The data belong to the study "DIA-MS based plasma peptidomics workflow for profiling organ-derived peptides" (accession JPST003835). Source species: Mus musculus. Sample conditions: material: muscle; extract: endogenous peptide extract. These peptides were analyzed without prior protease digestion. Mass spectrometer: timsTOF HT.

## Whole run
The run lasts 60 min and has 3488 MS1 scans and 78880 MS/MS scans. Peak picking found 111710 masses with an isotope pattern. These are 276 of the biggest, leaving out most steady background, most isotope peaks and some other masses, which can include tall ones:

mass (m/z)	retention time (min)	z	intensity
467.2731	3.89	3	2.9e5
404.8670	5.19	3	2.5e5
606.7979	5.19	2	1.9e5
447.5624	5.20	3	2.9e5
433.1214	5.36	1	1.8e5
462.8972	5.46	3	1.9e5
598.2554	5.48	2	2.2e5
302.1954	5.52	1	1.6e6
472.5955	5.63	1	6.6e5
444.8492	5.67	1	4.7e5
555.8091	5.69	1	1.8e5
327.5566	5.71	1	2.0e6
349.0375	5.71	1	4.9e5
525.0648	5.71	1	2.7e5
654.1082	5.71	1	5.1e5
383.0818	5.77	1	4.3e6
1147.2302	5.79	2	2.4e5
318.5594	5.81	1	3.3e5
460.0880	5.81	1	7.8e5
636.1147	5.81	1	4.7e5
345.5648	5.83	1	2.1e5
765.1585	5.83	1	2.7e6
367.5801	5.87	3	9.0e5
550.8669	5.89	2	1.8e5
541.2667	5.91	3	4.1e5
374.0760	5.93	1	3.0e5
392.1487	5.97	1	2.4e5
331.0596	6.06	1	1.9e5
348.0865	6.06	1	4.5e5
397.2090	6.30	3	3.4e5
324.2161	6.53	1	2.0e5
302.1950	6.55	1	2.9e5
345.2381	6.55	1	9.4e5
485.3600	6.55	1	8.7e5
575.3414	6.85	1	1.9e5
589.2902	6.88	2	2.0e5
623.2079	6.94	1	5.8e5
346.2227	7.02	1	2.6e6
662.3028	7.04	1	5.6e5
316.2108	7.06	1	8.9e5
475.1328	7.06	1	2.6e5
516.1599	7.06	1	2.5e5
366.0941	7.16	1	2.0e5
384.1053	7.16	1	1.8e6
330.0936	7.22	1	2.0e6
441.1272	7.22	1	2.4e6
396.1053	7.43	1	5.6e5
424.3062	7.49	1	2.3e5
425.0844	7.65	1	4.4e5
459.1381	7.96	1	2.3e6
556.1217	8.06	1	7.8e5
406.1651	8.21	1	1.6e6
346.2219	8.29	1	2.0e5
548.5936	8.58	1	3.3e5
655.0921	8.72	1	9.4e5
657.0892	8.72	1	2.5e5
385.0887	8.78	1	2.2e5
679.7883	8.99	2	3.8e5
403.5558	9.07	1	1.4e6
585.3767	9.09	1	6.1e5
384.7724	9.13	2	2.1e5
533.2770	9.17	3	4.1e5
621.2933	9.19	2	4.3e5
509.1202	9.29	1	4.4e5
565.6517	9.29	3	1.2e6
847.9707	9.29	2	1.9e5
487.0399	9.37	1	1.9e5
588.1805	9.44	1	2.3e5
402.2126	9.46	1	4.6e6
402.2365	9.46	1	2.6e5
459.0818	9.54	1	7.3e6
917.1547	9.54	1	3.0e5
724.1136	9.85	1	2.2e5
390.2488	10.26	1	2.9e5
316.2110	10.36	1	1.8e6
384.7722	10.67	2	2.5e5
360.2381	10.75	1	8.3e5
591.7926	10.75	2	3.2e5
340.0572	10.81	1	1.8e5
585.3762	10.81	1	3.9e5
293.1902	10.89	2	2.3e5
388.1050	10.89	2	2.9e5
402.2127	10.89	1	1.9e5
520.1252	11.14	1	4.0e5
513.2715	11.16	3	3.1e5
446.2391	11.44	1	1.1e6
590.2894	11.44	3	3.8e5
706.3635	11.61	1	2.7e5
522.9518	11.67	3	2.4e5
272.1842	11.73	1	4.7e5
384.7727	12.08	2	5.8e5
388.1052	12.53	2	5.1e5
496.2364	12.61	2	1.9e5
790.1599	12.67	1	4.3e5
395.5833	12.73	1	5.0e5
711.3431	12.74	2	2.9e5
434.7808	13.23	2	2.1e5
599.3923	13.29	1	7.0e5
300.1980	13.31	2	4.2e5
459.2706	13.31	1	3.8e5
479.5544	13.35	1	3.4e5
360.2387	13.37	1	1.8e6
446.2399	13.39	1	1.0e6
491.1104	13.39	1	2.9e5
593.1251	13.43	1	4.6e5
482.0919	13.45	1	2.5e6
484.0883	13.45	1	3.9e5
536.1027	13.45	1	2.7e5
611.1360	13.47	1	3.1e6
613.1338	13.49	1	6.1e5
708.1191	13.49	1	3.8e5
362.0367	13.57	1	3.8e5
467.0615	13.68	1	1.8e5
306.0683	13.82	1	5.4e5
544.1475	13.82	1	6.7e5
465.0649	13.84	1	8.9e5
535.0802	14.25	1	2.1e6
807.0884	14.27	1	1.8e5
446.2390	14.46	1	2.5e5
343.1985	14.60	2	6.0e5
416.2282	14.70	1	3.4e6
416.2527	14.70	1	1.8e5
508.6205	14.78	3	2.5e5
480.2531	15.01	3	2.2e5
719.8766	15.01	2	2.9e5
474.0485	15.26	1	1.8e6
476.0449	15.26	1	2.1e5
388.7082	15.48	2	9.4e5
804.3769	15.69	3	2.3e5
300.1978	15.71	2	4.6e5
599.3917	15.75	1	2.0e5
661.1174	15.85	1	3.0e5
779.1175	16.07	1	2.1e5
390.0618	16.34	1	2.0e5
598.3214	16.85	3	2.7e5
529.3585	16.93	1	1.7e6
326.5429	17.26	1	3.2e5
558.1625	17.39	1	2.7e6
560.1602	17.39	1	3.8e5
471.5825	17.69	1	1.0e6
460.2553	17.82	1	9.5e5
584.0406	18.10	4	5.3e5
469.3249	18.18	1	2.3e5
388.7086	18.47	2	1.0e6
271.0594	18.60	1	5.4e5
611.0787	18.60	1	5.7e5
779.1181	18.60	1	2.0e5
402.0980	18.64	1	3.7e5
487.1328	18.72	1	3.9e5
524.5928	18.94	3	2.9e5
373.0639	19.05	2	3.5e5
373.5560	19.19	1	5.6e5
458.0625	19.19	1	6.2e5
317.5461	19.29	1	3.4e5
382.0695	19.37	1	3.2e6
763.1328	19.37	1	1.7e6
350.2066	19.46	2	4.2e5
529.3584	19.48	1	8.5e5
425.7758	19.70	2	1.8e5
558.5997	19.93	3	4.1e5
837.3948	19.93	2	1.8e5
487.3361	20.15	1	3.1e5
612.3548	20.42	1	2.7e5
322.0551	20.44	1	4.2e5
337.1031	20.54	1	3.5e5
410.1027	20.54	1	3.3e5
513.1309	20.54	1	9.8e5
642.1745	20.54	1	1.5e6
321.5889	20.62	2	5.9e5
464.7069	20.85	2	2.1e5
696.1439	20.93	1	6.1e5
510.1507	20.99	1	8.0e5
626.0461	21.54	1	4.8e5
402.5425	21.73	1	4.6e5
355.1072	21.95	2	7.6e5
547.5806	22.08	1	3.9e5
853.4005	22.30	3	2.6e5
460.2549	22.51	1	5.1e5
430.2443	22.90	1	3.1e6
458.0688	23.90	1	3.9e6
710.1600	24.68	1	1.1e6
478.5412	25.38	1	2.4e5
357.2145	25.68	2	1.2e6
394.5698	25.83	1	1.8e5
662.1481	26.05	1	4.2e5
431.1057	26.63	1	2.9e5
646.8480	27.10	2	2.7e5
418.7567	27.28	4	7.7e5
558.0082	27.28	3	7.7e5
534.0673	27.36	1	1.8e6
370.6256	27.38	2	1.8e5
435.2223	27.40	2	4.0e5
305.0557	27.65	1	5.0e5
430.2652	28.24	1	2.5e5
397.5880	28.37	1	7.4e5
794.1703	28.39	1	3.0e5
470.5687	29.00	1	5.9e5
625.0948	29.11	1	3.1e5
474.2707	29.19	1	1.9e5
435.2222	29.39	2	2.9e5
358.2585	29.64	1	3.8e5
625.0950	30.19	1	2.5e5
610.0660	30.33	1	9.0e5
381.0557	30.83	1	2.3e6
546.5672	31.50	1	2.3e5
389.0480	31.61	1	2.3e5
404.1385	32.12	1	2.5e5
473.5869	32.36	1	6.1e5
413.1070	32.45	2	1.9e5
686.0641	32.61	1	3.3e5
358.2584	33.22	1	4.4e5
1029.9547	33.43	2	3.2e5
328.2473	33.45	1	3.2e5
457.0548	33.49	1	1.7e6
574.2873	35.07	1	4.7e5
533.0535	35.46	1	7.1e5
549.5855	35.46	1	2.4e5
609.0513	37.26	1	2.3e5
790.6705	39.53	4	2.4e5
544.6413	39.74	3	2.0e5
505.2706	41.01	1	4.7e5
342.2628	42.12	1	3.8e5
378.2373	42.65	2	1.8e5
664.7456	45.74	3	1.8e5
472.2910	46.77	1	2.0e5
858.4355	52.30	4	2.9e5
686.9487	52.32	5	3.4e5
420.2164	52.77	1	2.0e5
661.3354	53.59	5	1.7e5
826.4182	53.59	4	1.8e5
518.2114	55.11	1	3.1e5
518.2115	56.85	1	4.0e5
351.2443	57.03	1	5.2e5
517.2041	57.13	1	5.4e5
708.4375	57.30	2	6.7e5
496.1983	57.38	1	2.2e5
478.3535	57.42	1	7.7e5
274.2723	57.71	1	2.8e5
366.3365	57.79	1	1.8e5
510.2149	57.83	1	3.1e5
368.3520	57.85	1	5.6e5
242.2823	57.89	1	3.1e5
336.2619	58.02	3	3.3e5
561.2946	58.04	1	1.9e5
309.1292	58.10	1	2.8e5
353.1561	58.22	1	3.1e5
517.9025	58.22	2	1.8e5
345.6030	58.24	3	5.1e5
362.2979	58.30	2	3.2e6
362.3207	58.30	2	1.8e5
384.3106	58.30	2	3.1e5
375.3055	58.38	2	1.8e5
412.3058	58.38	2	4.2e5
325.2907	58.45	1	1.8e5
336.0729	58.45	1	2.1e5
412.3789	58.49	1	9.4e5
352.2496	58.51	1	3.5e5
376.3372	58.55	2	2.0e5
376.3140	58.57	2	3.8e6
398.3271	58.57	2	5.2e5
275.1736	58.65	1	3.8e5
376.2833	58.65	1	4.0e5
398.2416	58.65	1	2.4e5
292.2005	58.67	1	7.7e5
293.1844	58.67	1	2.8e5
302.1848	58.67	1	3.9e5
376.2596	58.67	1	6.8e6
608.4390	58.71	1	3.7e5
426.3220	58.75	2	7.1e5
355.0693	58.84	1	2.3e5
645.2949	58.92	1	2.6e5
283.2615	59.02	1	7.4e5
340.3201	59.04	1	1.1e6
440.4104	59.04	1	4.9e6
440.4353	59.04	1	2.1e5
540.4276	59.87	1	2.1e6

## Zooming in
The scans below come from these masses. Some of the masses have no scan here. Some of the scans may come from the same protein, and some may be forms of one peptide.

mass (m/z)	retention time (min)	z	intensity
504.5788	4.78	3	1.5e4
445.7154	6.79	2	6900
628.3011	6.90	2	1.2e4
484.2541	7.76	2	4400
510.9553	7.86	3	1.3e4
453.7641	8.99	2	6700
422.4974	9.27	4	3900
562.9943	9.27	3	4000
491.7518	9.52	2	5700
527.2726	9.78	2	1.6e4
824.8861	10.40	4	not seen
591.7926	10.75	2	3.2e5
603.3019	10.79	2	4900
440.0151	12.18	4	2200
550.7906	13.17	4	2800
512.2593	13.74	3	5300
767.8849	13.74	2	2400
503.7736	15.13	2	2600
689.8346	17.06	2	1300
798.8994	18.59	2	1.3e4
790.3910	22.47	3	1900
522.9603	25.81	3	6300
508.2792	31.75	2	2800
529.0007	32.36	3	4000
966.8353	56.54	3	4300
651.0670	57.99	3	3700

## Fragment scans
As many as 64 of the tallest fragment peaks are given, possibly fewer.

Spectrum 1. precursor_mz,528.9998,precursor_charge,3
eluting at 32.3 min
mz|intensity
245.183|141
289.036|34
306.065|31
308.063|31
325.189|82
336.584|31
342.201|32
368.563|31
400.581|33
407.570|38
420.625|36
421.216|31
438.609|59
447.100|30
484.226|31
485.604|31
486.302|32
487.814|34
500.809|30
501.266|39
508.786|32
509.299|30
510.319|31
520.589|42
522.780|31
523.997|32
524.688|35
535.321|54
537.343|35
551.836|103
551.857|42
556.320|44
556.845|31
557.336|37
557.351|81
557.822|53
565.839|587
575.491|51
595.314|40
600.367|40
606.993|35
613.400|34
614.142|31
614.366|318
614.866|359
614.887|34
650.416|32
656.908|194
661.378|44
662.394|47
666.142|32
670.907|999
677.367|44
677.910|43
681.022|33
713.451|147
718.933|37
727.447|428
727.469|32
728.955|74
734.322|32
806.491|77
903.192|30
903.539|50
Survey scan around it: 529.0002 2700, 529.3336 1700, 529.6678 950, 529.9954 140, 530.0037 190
Rank 1: VELKKAHPNLPILI [very strong, 99%]
Labelled peaks: 245.183 (y2+), 342.201 (b3+), 806.491 (b7+), 903.539 (b8+), 509.299 (b9++), 565.839 (b10++), 614.366 (b11++), 670.907 (b12++), 727.447 (b13++), 662.394 (b12-NH3++), 718.933 (b13-NH3++), 325.189 (internal PNL), 535.321 (internal PNLPI), 614.866 (b11++ isotope)

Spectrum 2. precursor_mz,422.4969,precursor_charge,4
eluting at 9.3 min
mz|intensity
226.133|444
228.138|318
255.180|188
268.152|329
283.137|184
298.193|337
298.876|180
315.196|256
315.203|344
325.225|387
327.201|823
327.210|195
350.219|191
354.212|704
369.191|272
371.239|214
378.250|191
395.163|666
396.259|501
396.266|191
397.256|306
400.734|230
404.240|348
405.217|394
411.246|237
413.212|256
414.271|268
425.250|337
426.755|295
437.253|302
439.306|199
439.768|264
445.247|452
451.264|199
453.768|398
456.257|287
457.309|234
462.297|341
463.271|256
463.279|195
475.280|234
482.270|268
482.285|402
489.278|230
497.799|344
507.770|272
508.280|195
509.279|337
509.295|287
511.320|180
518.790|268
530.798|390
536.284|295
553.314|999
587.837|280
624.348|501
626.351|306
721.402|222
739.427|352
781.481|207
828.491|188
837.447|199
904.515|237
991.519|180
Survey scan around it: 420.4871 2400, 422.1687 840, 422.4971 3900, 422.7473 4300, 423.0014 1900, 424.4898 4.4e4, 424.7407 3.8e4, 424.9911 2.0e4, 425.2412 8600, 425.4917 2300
Rank 1: APKGAQAPKGAQAPVKAP [very strong, 99%]
Labelled peaks: 315.203 (y3+), 414.271 (y4+), 511.320 (y5+), 354.212 (b4+), 425.250 (b5+), 553.314 (b6+), 624.348 (b7+), 721.402 (b8+), 453.768 (b10++), 489.278 (b11++), 396.259 (y4-H2O+), 475.280 (y10-NH3++), 536.284 (b6-NH3+), 268.152 (b6-H2O++), 445.247 (b10-NH3++), 397.256 (a5+), 325.225 (internal PVK), 482.270 (internal PKGAQ)

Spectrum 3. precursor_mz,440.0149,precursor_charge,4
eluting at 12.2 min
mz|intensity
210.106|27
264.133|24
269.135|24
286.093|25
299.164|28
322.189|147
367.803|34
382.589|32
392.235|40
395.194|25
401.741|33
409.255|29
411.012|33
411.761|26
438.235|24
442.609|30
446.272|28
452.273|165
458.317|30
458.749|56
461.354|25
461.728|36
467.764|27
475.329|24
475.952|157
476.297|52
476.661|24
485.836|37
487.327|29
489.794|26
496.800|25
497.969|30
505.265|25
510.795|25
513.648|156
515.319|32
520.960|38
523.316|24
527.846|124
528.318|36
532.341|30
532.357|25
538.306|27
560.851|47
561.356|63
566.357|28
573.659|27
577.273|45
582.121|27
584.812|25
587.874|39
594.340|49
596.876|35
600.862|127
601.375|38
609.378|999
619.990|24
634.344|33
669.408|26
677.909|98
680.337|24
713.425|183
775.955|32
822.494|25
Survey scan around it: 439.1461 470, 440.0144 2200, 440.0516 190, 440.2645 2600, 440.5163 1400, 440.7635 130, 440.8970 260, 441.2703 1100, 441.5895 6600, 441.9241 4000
Rank 1: AFIAHPKLGKRIRSY [strong, 95%]
Labelled peaks: 822.494 (y6+), 496.800 (y8++), 560.851 (y9++), 609.378 (y10++), 677.909 (y11++), 452.273 (y11+++), 713.425 (y12++), 475.952 (y12+++), 513.648 (y13+++), 600.862 (y10-NH3++), 523.316 (b10-H2O++), 601.375 (b11-H2O++), 322.189 (internal IAH), 476.297 (internal HPKL), 561.356 (y9++ isotope)

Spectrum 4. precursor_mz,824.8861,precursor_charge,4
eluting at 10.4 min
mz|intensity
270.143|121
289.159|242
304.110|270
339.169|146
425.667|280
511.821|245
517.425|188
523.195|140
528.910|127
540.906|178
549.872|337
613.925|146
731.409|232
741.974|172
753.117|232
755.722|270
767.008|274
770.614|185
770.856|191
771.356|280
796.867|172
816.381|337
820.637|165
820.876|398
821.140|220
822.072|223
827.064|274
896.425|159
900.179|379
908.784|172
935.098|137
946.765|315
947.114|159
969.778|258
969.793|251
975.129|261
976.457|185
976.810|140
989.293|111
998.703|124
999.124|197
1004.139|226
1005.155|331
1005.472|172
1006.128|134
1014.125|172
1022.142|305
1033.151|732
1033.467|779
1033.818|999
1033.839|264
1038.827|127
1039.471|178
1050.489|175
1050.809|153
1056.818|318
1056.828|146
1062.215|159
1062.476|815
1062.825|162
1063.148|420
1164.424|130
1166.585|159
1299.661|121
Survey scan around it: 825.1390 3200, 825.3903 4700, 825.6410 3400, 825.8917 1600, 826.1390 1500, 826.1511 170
Rank 1: no peptide assigned

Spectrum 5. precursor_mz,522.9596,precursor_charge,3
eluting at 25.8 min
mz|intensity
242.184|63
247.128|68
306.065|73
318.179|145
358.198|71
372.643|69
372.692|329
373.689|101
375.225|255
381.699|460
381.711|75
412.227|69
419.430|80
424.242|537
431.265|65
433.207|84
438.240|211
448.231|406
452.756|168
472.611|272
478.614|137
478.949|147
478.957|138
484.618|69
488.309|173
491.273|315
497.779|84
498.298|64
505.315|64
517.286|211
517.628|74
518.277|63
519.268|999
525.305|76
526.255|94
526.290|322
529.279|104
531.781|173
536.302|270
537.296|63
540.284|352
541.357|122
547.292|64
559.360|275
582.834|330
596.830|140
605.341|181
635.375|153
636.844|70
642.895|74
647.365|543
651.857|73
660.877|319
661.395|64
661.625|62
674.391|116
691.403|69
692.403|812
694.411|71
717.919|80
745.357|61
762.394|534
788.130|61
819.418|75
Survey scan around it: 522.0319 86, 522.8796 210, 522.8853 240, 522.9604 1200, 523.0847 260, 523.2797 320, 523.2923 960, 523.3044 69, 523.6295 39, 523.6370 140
Rank 1: RQYAKDIGFIKLD [very strong, 99%]
Labelled peaks: 247.128 (y2+), 375.225 (y3+), 488.309 (y4+), 635.375 (y5+), 692.403 (y6+), 448.231 (b3+), 519.268 (b4+), 647.365 (b5+), 762.394 (b6+), 381.699 (b6++), 438.240 (b7++), 540.284 (b9++), 596.830 (b10++), 660.877 (b11++), 358.198 (y3-NH3+), 674.391 (y6-H2O+), 745.357 (b6-NH3+), 372.692 (b6-H2O++), 491.273 (a4+), 517.286 (prec-NH3+++), 431.265 (internal IGFI), 433.207 (internal DIGF)

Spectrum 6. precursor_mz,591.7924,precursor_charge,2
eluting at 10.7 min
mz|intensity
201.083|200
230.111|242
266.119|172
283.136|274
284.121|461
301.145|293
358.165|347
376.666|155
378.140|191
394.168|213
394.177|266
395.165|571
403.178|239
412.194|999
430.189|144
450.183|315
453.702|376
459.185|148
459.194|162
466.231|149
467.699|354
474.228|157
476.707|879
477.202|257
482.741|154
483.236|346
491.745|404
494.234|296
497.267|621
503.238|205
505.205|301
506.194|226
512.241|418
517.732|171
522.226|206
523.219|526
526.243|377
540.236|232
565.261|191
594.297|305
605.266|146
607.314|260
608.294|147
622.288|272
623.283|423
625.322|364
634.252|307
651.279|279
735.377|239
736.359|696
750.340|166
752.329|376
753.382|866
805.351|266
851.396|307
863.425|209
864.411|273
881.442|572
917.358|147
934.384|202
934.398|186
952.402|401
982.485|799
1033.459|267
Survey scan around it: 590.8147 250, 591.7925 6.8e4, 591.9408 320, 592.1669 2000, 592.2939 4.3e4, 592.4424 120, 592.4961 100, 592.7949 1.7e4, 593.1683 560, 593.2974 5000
Rank 1: EATQQQHEVL [very strong, 99%]
Labelled peaks: 497.267 (y4+), 625.322 (y5+), 753.382 (y6+), 881.442 (y7+), 982.485 (y8+), 491.745 (y8++), 201.083 (b2+), 430.189 (b4+), 952.402 (b8+), 476.707 (b8++), 526.243 (b9++), 607.314 (y5-H2O+), 608.294 (y5-NH3+), 735.377 (y6-H2O+), 736.359 (y6-NH3+), 863.425 (y7-H2O+), 864.411 (y7-NH3+), 482.741 (y8-H2O++), 483.236 (y8-NH3++), 284.121 (b3-H2O+), 540.236 (b5-H2O+), 805.351 (b7-H2O+), 403.178 (b7-H2O++), 934.398 (b8-H2O+), 467.699 (b8-H2O++), 1033.459 (b9-H2O+), 517.732 (b9-NH3++), 230.111 (internal TQ), 283.136 (internal ATQ-H2O), 301.145 (internal ATQ), 394.177 (internal QQH), 395.165 (internal QHE), 494.234 (internal QHEV), 523.219 (internal QQHE)

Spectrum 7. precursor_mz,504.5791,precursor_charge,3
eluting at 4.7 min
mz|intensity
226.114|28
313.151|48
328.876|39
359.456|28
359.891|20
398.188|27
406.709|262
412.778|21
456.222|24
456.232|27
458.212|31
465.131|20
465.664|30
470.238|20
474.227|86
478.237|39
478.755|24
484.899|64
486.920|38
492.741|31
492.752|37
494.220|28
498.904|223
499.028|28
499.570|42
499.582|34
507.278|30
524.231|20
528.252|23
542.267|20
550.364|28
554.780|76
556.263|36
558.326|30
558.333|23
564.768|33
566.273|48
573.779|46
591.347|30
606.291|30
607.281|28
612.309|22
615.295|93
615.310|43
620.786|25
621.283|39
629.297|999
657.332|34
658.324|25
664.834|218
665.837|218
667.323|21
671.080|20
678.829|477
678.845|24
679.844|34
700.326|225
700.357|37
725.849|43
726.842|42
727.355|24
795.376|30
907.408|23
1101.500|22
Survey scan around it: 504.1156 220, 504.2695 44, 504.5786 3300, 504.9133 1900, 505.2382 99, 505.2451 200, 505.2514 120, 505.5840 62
Rank 1: RETSPEQRGSEVH [very strong, 99%]
Labelled peaks: 406.709 (y7++), 474.227 (b4+), 700.326 (b6+), 492.741 (b8++), 564.768 (b10++), 629.297 (b11++), 678.829 (b12++), 667.323 (y6-NH3+), 795.376 (y7-NH3+), 398.188 (y7-NH3++), 456.222 (b4-H2O+), 556.263 (b10-NH3++), 620.786 (b11-NH3++), 498.904 (prec-NH3+++)

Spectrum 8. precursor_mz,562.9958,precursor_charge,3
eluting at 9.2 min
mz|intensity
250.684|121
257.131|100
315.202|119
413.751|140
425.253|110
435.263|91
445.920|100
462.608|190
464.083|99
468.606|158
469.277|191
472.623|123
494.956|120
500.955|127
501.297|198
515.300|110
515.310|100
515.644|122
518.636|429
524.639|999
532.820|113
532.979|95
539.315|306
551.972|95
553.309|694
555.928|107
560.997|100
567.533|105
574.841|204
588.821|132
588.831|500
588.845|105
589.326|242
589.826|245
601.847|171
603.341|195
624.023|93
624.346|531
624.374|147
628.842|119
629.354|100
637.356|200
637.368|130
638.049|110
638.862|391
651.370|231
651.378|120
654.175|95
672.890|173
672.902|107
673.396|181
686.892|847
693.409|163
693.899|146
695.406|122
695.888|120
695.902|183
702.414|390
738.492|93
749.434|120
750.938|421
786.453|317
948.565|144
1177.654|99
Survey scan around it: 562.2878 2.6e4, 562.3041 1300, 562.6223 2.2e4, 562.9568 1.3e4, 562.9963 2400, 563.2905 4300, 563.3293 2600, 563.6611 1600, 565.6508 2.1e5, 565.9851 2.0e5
The same neutral mass as scan 2, in a different charge state and at about the same time. Shared peaks include scan 2's b5+, b6+, b7+ and y3+.
Rank 1: APKGAQAPKGAQAPVKAP [very strong, 99%]
Labelled peaks: 315.202 (y3+), 695.888 (y15++), 539.315 (y17+++), 425.253 (b5+), 553.309 (b6+), 624.346 (b7+), 588.831 (b13++), 637.356 (b14++), 686.892 (b15++), 750.938 (b16++), 786.453 (b17++), 628.842 (b14-NH3++)

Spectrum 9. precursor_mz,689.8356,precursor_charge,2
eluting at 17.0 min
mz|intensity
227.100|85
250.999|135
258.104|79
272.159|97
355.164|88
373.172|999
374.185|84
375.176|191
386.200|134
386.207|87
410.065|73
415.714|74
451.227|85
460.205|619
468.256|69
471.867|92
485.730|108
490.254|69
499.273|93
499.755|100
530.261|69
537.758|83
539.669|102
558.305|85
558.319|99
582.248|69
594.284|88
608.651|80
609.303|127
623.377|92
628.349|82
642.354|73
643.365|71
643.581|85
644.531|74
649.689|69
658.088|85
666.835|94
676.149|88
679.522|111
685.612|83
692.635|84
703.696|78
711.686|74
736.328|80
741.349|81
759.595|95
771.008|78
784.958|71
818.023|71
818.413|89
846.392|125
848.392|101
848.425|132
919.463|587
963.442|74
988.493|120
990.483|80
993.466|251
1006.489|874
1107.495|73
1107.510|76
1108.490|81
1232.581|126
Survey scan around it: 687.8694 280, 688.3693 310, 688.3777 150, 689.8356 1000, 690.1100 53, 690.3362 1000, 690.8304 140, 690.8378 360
Rank 1: SALNFRETSPEQ [very strong, 99%]
Labelled peaks: 373.172 (y3+), 460.205 (y4+), 846.392 (y7+), 993.466 (y8+), 1107.510 (y9+), 272.159 (b3+), 386.207 (b4+), 818.413 (b7+), 919.463 (b8+), 1006.489 (b9+), 1232.581 (b11+), 258.104 (y2-H2O+), 355.164 (y3-H2O+), 451.227 (b8-H2O++), 988.493 (b9-H2O+), 227.100 (internal PE)

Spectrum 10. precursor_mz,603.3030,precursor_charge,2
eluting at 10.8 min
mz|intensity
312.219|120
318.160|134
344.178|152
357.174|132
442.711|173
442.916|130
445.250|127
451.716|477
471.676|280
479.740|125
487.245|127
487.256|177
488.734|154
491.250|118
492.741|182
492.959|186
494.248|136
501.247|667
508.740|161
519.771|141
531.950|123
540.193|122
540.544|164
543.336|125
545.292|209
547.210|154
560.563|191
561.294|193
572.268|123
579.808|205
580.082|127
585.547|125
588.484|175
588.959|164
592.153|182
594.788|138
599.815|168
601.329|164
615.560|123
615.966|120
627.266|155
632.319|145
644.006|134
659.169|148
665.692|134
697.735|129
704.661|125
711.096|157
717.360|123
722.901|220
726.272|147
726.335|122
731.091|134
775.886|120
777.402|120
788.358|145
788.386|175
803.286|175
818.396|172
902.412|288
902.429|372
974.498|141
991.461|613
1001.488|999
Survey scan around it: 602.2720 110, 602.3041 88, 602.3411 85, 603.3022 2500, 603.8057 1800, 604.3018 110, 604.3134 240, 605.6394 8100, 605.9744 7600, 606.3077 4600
Rank 1: TIETRDGEVVS [moderate, 75%]
Labelled peaks: 991.461 (y9+), 344.178 (b3+), 601.329 (b5+), 902.429 (b8+), 451.716 (b8++), 1001.488 (b9+), 501.247 (b9++), 442.711 (b8-H2O++), 492.741 (b9-NH3++), 594.788 (prec-NH3++)

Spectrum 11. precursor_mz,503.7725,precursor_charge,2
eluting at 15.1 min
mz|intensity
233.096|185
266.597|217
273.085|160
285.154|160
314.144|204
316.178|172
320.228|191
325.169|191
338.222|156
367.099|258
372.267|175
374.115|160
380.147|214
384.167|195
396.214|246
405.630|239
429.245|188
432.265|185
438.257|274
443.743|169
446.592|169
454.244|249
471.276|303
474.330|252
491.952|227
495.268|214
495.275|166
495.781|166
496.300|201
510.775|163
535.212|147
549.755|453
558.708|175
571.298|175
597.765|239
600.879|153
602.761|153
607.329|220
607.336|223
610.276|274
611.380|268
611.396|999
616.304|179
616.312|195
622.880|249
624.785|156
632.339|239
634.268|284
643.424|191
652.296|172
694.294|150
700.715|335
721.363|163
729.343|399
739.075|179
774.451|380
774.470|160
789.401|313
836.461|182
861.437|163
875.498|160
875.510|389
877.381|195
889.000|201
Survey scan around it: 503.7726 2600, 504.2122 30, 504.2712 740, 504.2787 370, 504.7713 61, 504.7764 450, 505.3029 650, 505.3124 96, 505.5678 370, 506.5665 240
Rank 1: MTYHTILK [very strong, 99%]
Labelled peaks: 474.330 (y4+), 611.380 (y5+), 774.451 (y6+), 875.498 (y7+), 438.257 (y7++), 233.096 (b2+), 634.268 (b5+), 429.245 (y7-H2O++), 729.343 (b6-H2O+), 495.268 (prec-NH3++)

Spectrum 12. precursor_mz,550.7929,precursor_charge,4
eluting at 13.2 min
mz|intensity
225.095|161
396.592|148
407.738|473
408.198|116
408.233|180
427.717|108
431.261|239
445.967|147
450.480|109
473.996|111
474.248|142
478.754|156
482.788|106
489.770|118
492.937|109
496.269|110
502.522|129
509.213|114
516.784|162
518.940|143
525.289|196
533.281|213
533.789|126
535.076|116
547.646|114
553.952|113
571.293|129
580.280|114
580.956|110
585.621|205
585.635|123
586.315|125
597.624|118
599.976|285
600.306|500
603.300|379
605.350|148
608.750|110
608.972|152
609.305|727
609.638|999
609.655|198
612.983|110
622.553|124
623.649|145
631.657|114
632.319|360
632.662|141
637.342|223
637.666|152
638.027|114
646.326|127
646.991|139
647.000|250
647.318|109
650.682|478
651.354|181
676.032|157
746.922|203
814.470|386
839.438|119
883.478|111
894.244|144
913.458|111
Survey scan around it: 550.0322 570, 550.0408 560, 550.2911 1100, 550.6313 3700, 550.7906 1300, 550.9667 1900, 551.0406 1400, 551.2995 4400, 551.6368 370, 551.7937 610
Rank 1: VAFITGGGTGLGKAMTTFLSTLG [very weak, 30%]
Labelled peaks: 839.438 (y8+), 431.261 (b4+)

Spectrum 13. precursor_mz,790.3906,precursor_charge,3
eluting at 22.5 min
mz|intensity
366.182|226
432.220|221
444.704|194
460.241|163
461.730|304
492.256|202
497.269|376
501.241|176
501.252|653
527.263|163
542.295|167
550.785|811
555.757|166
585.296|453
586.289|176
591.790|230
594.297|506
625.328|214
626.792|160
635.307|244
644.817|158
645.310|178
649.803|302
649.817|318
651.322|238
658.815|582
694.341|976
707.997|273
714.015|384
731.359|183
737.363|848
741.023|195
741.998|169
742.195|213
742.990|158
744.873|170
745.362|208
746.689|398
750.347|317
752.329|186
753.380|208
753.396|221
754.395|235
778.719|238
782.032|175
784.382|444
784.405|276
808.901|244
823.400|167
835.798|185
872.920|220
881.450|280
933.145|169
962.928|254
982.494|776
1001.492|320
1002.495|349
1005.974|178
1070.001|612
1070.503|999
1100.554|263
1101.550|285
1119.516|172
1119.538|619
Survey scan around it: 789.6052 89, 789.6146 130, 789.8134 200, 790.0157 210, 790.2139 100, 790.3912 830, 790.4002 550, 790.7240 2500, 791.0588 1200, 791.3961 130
Relative to scan 6, the neutral mass is about 1186.58 Da heavier. The peaks in common include that scan's y4+, y5+, y6+, y7+ and y8+. Shifted by that mass, divided by the ion's charge: scan 6's b8++ to 1070.001 (b19++ here), b9++ to 1119.538 (b20++ here).
Rank 1: TIETRDGEVVSEATQQQHEVL [very strong, 99%]
Labelled peaks: 497.269 (y4+), 625.328 (y5+), 753.396 (y6+), 881.450 (y7+), 982.494 (y8+), 527.263 (y9++), 591.790 (y10++), 635.307 (y11++), 1001.492 (b9+), 501.252 (b9++), 1100.554 (b10+), 550.785 (b10++), 594.297 (b11++), 658.815 (b12++), 694.341 (b13++), 744.873 (b14++), 808.901 (b15++), 872.920 (b16++), 1070.001 (b19++), 1119.538 (b20++), 432.220 (y7-H2O++), 626.792 (y11-NH3++), 585.296 (b11-H2O++), 649.817 (b12-H2O++), 784.382 (prec-H2O+++), 1002.495 (b9+ isotope), 1070.503 (b19++ isotope), 1101.550 (b10+ isotope)

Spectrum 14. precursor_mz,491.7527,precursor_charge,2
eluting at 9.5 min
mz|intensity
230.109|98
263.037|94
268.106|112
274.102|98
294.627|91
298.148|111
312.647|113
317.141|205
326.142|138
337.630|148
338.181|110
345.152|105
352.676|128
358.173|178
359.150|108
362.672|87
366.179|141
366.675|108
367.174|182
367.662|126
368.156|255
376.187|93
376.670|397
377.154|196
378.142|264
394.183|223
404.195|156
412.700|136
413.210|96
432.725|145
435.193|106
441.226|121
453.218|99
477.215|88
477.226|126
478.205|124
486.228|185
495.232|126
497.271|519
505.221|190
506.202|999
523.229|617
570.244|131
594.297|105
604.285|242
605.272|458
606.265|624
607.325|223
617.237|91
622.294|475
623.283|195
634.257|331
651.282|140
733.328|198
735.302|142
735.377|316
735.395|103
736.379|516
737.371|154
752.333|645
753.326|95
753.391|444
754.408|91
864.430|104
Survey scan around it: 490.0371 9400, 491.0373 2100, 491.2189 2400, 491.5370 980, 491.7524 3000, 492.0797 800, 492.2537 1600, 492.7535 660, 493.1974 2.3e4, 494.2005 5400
Relative to scan 6, this peptide measures about 200.08 Da lighter. Shared peaks include that scan's y4+ and y6+. Shifted by that mass, divided by the ion's charge: that scan's b8+ to 752.333 (b6+ here), b8++ to 376.670 (b6++ here).
Rank 1: TQQQHEVL [strong, 95%]
Labelled peaks: 497.271 (y4+), 753.391 (y6+), 441.226 (y7++), 358.173 (b3+), 486.228 (b4+), 623.283 (b5+), 752.333 (b6+), 376.670 (b6++), 607.325 (y5-H2O+), 735.377 (y6-H2O+), 864.430 (y7-NH3+), 605.272 (b5-H2O+), 606.265 (b5-NH3+), 735.302 (b6-NH3+), 367.662 (b6-H2O++), 368.156 (b6-NH3++), 366.179 (internal HEV), 394.183 (internal QQH), 523.229 (internal QQHE)

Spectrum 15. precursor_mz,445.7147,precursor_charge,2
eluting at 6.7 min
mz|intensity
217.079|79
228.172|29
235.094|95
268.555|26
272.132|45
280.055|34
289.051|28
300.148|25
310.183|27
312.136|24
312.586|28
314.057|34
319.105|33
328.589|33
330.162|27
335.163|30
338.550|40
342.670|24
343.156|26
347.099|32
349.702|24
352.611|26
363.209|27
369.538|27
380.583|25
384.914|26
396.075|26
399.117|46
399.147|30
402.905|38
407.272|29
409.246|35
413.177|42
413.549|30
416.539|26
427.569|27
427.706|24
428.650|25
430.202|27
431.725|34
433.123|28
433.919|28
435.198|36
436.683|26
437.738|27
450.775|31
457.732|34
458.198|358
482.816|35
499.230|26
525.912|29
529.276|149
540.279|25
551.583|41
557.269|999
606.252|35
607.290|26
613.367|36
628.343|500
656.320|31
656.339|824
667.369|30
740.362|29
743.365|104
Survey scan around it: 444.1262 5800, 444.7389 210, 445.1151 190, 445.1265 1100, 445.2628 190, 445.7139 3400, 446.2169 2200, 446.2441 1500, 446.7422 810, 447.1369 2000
Rank 1: RDGEVVSE [strong, 90%]
Labelled peaks: 235.094 (y2+), 272.132 (b2+), 458.198 (b4+), 557.269 (b5+), 656.339 (b6+), 743.365 (b7+), 217.079 (y2-H2O+), 312.136 (b3-NH3+), 430.202 (a4+), 529.276 (a5+), 628.343 (a6+)

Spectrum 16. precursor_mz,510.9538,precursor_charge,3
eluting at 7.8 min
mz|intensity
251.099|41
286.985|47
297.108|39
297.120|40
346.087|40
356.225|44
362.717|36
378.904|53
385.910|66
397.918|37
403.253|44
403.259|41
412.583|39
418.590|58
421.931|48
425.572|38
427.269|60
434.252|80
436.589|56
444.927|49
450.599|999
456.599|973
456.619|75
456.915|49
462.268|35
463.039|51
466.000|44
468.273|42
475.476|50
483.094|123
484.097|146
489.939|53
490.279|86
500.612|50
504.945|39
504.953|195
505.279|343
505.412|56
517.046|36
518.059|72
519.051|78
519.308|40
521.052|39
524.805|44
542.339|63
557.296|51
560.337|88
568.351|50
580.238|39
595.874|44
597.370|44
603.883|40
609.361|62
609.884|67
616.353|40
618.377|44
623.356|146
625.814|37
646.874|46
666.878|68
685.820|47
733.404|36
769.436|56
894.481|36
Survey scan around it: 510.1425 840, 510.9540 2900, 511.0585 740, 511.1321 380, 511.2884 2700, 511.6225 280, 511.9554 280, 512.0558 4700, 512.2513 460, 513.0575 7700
Rank 1: unassigned

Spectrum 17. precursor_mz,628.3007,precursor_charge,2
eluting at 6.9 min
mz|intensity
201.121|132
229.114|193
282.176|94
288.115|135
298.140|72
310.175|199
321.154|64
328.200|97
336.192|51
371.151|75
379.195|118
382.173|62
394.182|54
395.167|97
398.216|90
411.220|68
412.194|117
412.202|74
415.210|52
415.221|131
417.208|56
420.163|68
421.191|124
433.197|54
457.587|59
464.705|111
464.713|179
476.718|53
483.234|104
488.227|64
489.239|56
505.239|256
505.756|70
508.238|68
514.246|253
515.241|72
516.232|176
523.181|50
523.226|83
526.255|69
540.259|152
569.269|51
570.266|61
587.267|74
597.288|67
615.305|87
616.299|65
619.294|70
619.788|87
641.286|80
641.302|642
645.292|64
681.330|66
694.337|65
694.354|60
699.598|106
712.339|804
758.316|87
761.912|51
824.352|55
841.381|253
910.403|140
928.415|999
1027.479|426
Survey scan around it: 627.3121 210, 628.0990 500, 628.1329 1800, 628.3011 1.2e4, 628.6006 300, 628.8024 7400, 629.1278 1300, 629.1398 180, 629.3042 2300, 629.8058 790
Rank 1: EVVSEATQQQH [very strong, 99%]
Labelled peaks: 412.194 (y3+), 540.259 (y4+), 641.302 (y5+), 321.154 (y5++), 712.339 (y6+), 841.381 (y7+), 421.191 (y7++), 928.415 (y8+), 464.713 (y8++), 1027.479 (y9+), 514.246 (y9++), 415.221 (b4+), 615.305 (b6+), 394.182 (y3-H2O+), 395.167 (y3-NH3+), 523.226 (y4-NH3+), 694.337 (y6-H2O+), 824.352 (y7-NH3+), 910.403 (y8-H2O+), 505.239 (y9-H2O++), 310.175 (b3-H2O+), 526.255 (b5-H2O+), 597.288 (b6-H2O+), 201.121 (a2+), 619.294 (prec-H2O++), 619.788 (prec-NH3++)

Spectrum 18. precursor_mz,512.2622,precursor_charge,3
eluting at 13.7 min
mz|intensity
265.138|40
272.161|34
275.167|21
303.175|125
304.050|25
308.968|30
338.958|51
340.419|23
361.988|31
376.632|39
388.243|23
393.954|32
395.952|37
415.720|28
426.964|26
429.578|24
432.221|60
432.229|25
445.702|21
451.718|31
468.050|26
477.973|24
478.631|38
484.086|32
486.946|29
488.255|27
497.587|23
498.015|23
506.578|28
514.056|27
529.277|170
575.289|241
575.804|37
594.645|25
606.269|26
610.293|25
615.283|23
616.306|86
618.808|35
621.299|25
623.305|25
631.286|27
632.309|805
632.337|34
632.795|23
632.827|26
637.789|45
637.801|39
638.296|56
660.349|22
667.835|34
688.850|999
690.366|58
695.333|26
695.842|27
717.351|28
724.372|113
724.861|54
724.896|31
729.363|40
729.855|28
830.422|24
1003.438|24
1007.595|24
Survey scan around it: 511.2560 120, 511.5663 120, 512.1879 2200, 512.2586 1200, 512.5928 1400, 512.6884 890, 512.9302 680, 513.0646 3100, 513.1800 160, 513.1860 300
Against scan 9, this peptide measures about 156.11 Da heavier. The peaks in common include scan 9's b3+. Shifted by that mass: that scan's y3+ to 529.277 (y4+ here), y4+ to 616.306 (y5+ here).
Rank 1: SALNFRETSPEQR [very strong, 99%]
Labelled peaks: 303.175 (y2+), 432.221 (y3+), 529.277 (y4+), 265.138 (y4++), 616.306 (y5+), 717.351 (y6+), 575.289 (y9++), 632.309 (y10++), 688.850 (y11++), 724.372 (y12++), 272.161 (b3+), 623.305 (y10-H2O++), 451.718 (b8-NH3++), 506.578 (prec-NH3+++)

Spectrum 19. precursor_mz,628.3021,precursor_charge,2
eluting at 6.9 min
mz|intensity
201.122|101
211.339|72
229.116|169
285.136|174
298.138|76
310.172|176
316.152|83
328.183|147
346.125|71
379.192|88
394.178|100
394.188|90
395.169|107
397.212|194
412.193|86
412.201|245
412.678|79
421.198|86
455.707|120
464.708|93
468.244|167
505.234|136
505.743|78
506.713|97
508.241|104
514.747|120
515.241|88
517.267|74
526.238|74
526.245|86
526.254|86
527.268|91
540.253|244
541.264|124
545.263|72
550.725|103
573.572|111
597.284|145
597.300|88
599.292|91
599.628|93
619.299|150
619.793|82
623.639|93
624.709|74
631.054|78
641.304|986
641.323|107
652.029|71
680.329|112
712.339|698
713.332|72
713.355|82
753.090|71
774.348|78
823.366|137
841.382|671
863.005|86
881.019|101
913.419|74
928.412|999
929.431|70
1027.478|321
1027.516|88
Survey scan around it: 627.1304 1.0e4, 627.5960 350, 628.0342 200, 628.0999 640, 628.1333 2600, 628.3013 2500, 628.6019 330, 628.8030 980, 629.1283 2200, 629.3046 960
The same precursor as scan 17 and at about the same time. Shared peaks include scan 17's y4+, y5+, y6+, y7+, y7++, y8+, y8++ and y9+.
Rank 1: EVVSEATQQQH [very strong, 99%]
Labelled peaks: 412.193 (y3+), 540.253 (y4+), 641.304 (y5+), 712.339 (y6+), 841.382 (y7+), 421.198 (y7++), 928.412 (y8+), 464.708 (y8++), 1027.478 (y9+), 229.116 (b2+), 328.183 (b3+), 395.169 (y3-NH3+), 823.366 (y7-H2O+), 412.678 (y7-NH3++), 455.707 (y8-H2O++), 505.234 (y9-H2O++), 310.172 (b3-H2O+), 397.212 (b4-H2O+), 526.254 (b5-H2O+), 597.284 (b6-H2O+), 201.122 (a2+), 619.299 (prec-H2O++), 619.793 (prec-NH3++), 298.138 (internal VSE-H2O), 316.152 (internal VSE)

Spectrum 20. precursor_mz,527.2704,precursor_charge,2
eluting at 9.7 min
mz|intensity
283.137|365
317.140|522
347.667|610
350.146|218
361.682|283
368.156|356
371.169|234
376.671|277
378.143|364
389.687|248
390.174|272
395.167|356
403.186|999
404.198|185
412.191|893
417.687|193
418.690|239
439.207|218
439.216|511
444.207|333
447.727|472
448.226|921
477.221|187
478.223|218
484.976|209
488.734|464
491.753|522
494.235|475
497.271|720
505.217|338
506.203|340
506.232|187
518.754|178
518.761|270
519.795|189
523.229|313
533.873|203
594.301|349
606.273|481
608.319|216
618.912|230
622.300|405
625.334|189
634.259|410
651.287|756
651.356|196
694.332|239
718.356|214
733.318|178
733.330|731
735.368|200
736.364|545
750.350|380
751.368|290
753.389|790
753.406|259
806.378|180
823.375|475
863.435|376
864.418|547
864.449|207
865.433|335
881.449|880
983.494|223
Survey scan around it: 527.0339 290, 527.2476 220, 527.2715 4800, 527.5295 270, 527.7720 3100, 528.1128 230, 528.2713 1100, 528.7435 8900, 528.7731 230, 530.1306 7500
Against scan 14, the neutral mass is about 71.04 Da heavier. Recurring here: scan 14's y4+ and y6+. Moved by the same mass, divided by the ion's charge: that scan's b5+ to 694.332 (b6+ here), b6+ to 823.375 (b7+ here), b6++ to 412.191 (b7++ here).
Rank 1: ATQQQHEVL [very strong, 99%]
Labelled peaks: 497.271 (y4+), 625.334 (y5+), 753.389 (y6+), 881.449 (y7+), 491.753 (y8++), 694.332 (b6+), 347.667 (b6++), 823.375 (b7+), 412.191 (b7++), 735.368 (y6-H2O+), 736.364 (y6-NH3+), 863.435 (y7-H2O+), 864.418 (y7-NH3+), 283.137 (b3-H2O+), 403.186 (b7-H2O++), 518.754 (prec-NH3++), 395.167 (internal QHE), 494.235 (internal QHEV), 523.229 (internal QQHE)

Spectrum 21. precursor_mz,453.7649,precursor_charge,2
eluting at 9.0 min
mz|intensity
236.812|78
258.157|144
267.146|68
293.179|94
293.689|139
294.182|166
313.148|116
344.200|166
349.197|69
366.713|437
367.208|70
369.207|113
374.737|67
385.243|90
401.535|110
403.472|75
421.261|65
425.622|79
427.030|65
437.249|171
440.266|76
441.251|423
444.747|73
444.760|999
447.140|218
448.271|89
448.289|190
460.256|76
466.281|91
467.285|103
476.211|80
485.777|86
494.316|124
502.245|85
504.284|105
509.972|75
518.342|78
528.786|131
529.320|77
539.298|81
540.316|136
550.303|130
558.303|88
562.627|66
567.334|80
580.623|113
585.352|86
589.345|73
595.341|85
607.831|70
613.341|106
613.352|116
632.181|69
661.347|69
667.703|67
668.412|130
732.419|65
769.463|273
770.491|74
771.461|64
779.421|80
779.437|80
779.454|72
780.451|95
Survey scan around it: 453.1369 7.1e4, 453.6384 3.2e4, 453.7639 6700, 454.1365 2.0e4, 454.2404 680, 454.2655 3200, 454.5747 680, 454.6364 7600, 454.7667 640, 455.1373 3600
Rank 1: HTKVFFK [strong, 90%]
Labelled peaks: 294.182 (y2+), 441.251 (y3+), 540.316 (y4+), 668.412 (y5+), 769.463 (y6+), 367.208 (b3+), 466.281 (b4+), 613.341 (b5+), 349.197 (b3-H2O+), 448.271 (b4-H2O+), 595.341 (b5-H2O+), 585.352 (a5+), 444.760 (prec-H2O++)

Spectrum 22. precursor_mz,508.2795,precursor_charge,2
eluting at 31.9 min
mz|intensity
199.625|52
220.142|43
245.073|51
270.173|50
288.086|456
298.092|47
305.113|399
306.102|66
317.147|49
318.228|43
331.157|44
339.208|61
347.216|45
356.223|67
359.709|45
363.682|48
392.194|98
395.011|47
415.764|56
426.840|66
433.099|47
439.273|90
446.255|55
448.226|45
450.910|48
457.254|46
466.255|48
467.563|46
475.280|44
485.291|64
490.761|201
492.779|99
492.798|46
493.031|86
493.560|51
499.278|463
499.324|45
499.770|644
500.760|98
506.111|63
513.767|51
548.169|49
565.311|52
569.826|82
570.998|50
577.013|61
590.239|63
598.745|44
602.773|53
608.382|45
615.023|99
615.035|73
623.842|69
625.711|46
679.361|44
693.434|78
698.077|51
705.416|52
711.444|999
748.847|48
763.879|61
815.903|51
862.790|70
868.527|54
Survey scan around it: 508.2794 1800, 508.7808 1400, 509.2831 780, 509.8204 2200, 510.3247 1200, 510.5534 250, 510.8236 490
Rank 1: unidentified

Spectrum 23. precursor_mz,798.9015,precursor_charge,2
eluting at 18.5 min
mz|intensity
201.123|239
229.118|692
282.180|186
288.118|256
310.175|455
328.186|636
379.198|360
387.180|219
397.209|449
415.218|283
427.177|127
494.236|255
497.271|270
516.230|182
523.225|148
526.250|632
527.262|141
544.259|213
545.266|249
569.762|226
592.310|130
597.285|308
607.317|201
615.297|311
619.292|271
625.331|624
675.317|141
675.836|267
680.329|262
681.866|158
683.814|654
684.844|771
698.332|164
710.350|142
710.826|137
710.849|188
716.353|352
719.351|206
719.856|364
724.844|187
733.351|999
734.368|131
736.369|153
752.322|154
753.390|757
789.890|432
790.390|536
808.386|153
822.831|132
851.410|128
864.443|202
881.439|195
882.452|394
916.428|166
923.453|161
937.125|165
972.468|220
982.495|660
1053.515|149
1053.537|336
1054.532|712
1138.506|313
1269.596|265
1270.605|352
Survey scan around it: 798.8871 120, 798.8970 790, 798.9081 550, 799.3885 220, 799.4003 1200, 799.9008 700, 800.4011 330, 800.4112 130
Against scan 19, this peptide measures about 341.20 Da heavier. Recurring here: scan 19's b2+ and b3+. Moved by the same mass: that scan's y3+ to 753.390 (y6+ here), y4+ to 881.439 (y7+ here), y5+ to 982.495 (y8+ here), y6+ to 1053.537 (y9+ here), y8+ to 1269.596 (y11+ here).
Rank 1: EVVSEATQQQHEVL [very strong, 99%]
Labelled peaks: 497.271 (y4+), 625.331 (y5+), 753.390 (y6+), 881.439 (y7+), 982.495 (y8+), 1053.537 (y9+), 527.262 (y9++), 1269.596 (y11+), 684.844 (y12++), 734.368 (y13++), 229.118 (b2+), 328.186 (b3+), 415.218 (b4+), 544.259 (b5+), 615.297 (b6+), 716.353 (b7+), 972.468 (b9+), 619.292 (b11++), 683.814 (b12++), 733.351 (b13++), 607.317 (y5-H2O+), 736.369 (y6-NH3+), 675.836 (y12-H2O++), 310.175 (b3-H2O+), 397.209 (b4-H2O+), 526.250 (b5-H2O+), 597.285 (b6-H2O+), 698.332 (b7-H2O+), 724.844 (b13-NH3++), 201.123 (a2+), 789.890 (prec-H2O++), 790.390 (prec-NH3++), 288.118 (internal SEA), 494.236 (internal QHEV), 523.225 (internal QQHE), 1270.605 (y11+ isotope)

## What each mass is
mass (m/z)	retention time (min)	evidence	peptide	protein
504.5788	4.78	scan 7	RETSPEQRGSEVH	Des
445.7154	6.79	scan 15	RDGEVVSE	Des
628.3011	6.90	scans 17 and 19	EVVSEATQQQH	Des
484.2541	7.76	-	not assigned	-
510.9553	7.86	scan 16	not assigned	-
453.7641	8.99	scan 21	HTKVFFK	-
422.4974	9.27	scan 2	APKGAQAPKGAQAPVKAP	Rpl29
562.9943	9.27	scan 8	APKGAQAPKGAQAPVKAP	Rpl29
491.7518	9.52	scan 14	TQQQHEVL	Des
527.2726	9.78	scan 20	ATQQQHEVL	Des
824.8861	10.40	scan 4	not assigned	-
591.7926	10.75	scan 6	EATQQQHEVL	Des
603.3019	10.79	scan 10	TIETRDGEVVS (uncertain)	Des, if the peptide is right
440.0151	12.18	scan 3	AFIAHPKLGKRIRSY	Rpl29
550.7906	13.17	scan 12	VAFITGGGTGLGKAMTTFLSTLG (only a guess)	-
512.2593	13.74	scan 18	SALNFRETSPEQR	Des
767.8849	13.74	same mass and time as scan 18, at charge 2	SALNFRETSPEQR	Des
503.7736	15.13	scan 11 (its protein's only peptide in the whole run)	MTYHTILK	Npc1 (rests on one peptide)
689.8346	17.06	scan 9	SALNFRETSPEQ	Des
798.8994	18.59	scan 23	EVVSEATQQQHEVL	Des
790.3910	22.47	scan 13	TIETRDGEVVSEATQQQHEVL	Des
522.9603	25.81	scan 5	RQYAKDIGFIKLD	Rps29
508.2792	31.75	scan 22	not assigned	-
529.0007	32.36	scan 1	VELKKAHPNLPILI	Ndufa2
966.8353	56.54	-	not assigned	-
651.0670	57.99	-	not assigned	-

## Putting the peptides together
- Scans 2, 3 and 8: 2 peptides of Large ribosomal subunit protein eL29 (Rpl29, P47915). These scans cover residues 95-109 and 143-160 of its 160 residues.
- Scans 6, 7, 9, 13, 14, 15, 17, 18, 19, 20 and 23: 10 peptides of Desmin (Des, P31001). These scans cover residues 423-440 and 449-469 of its 469 residues. Scan 10 may belong here too.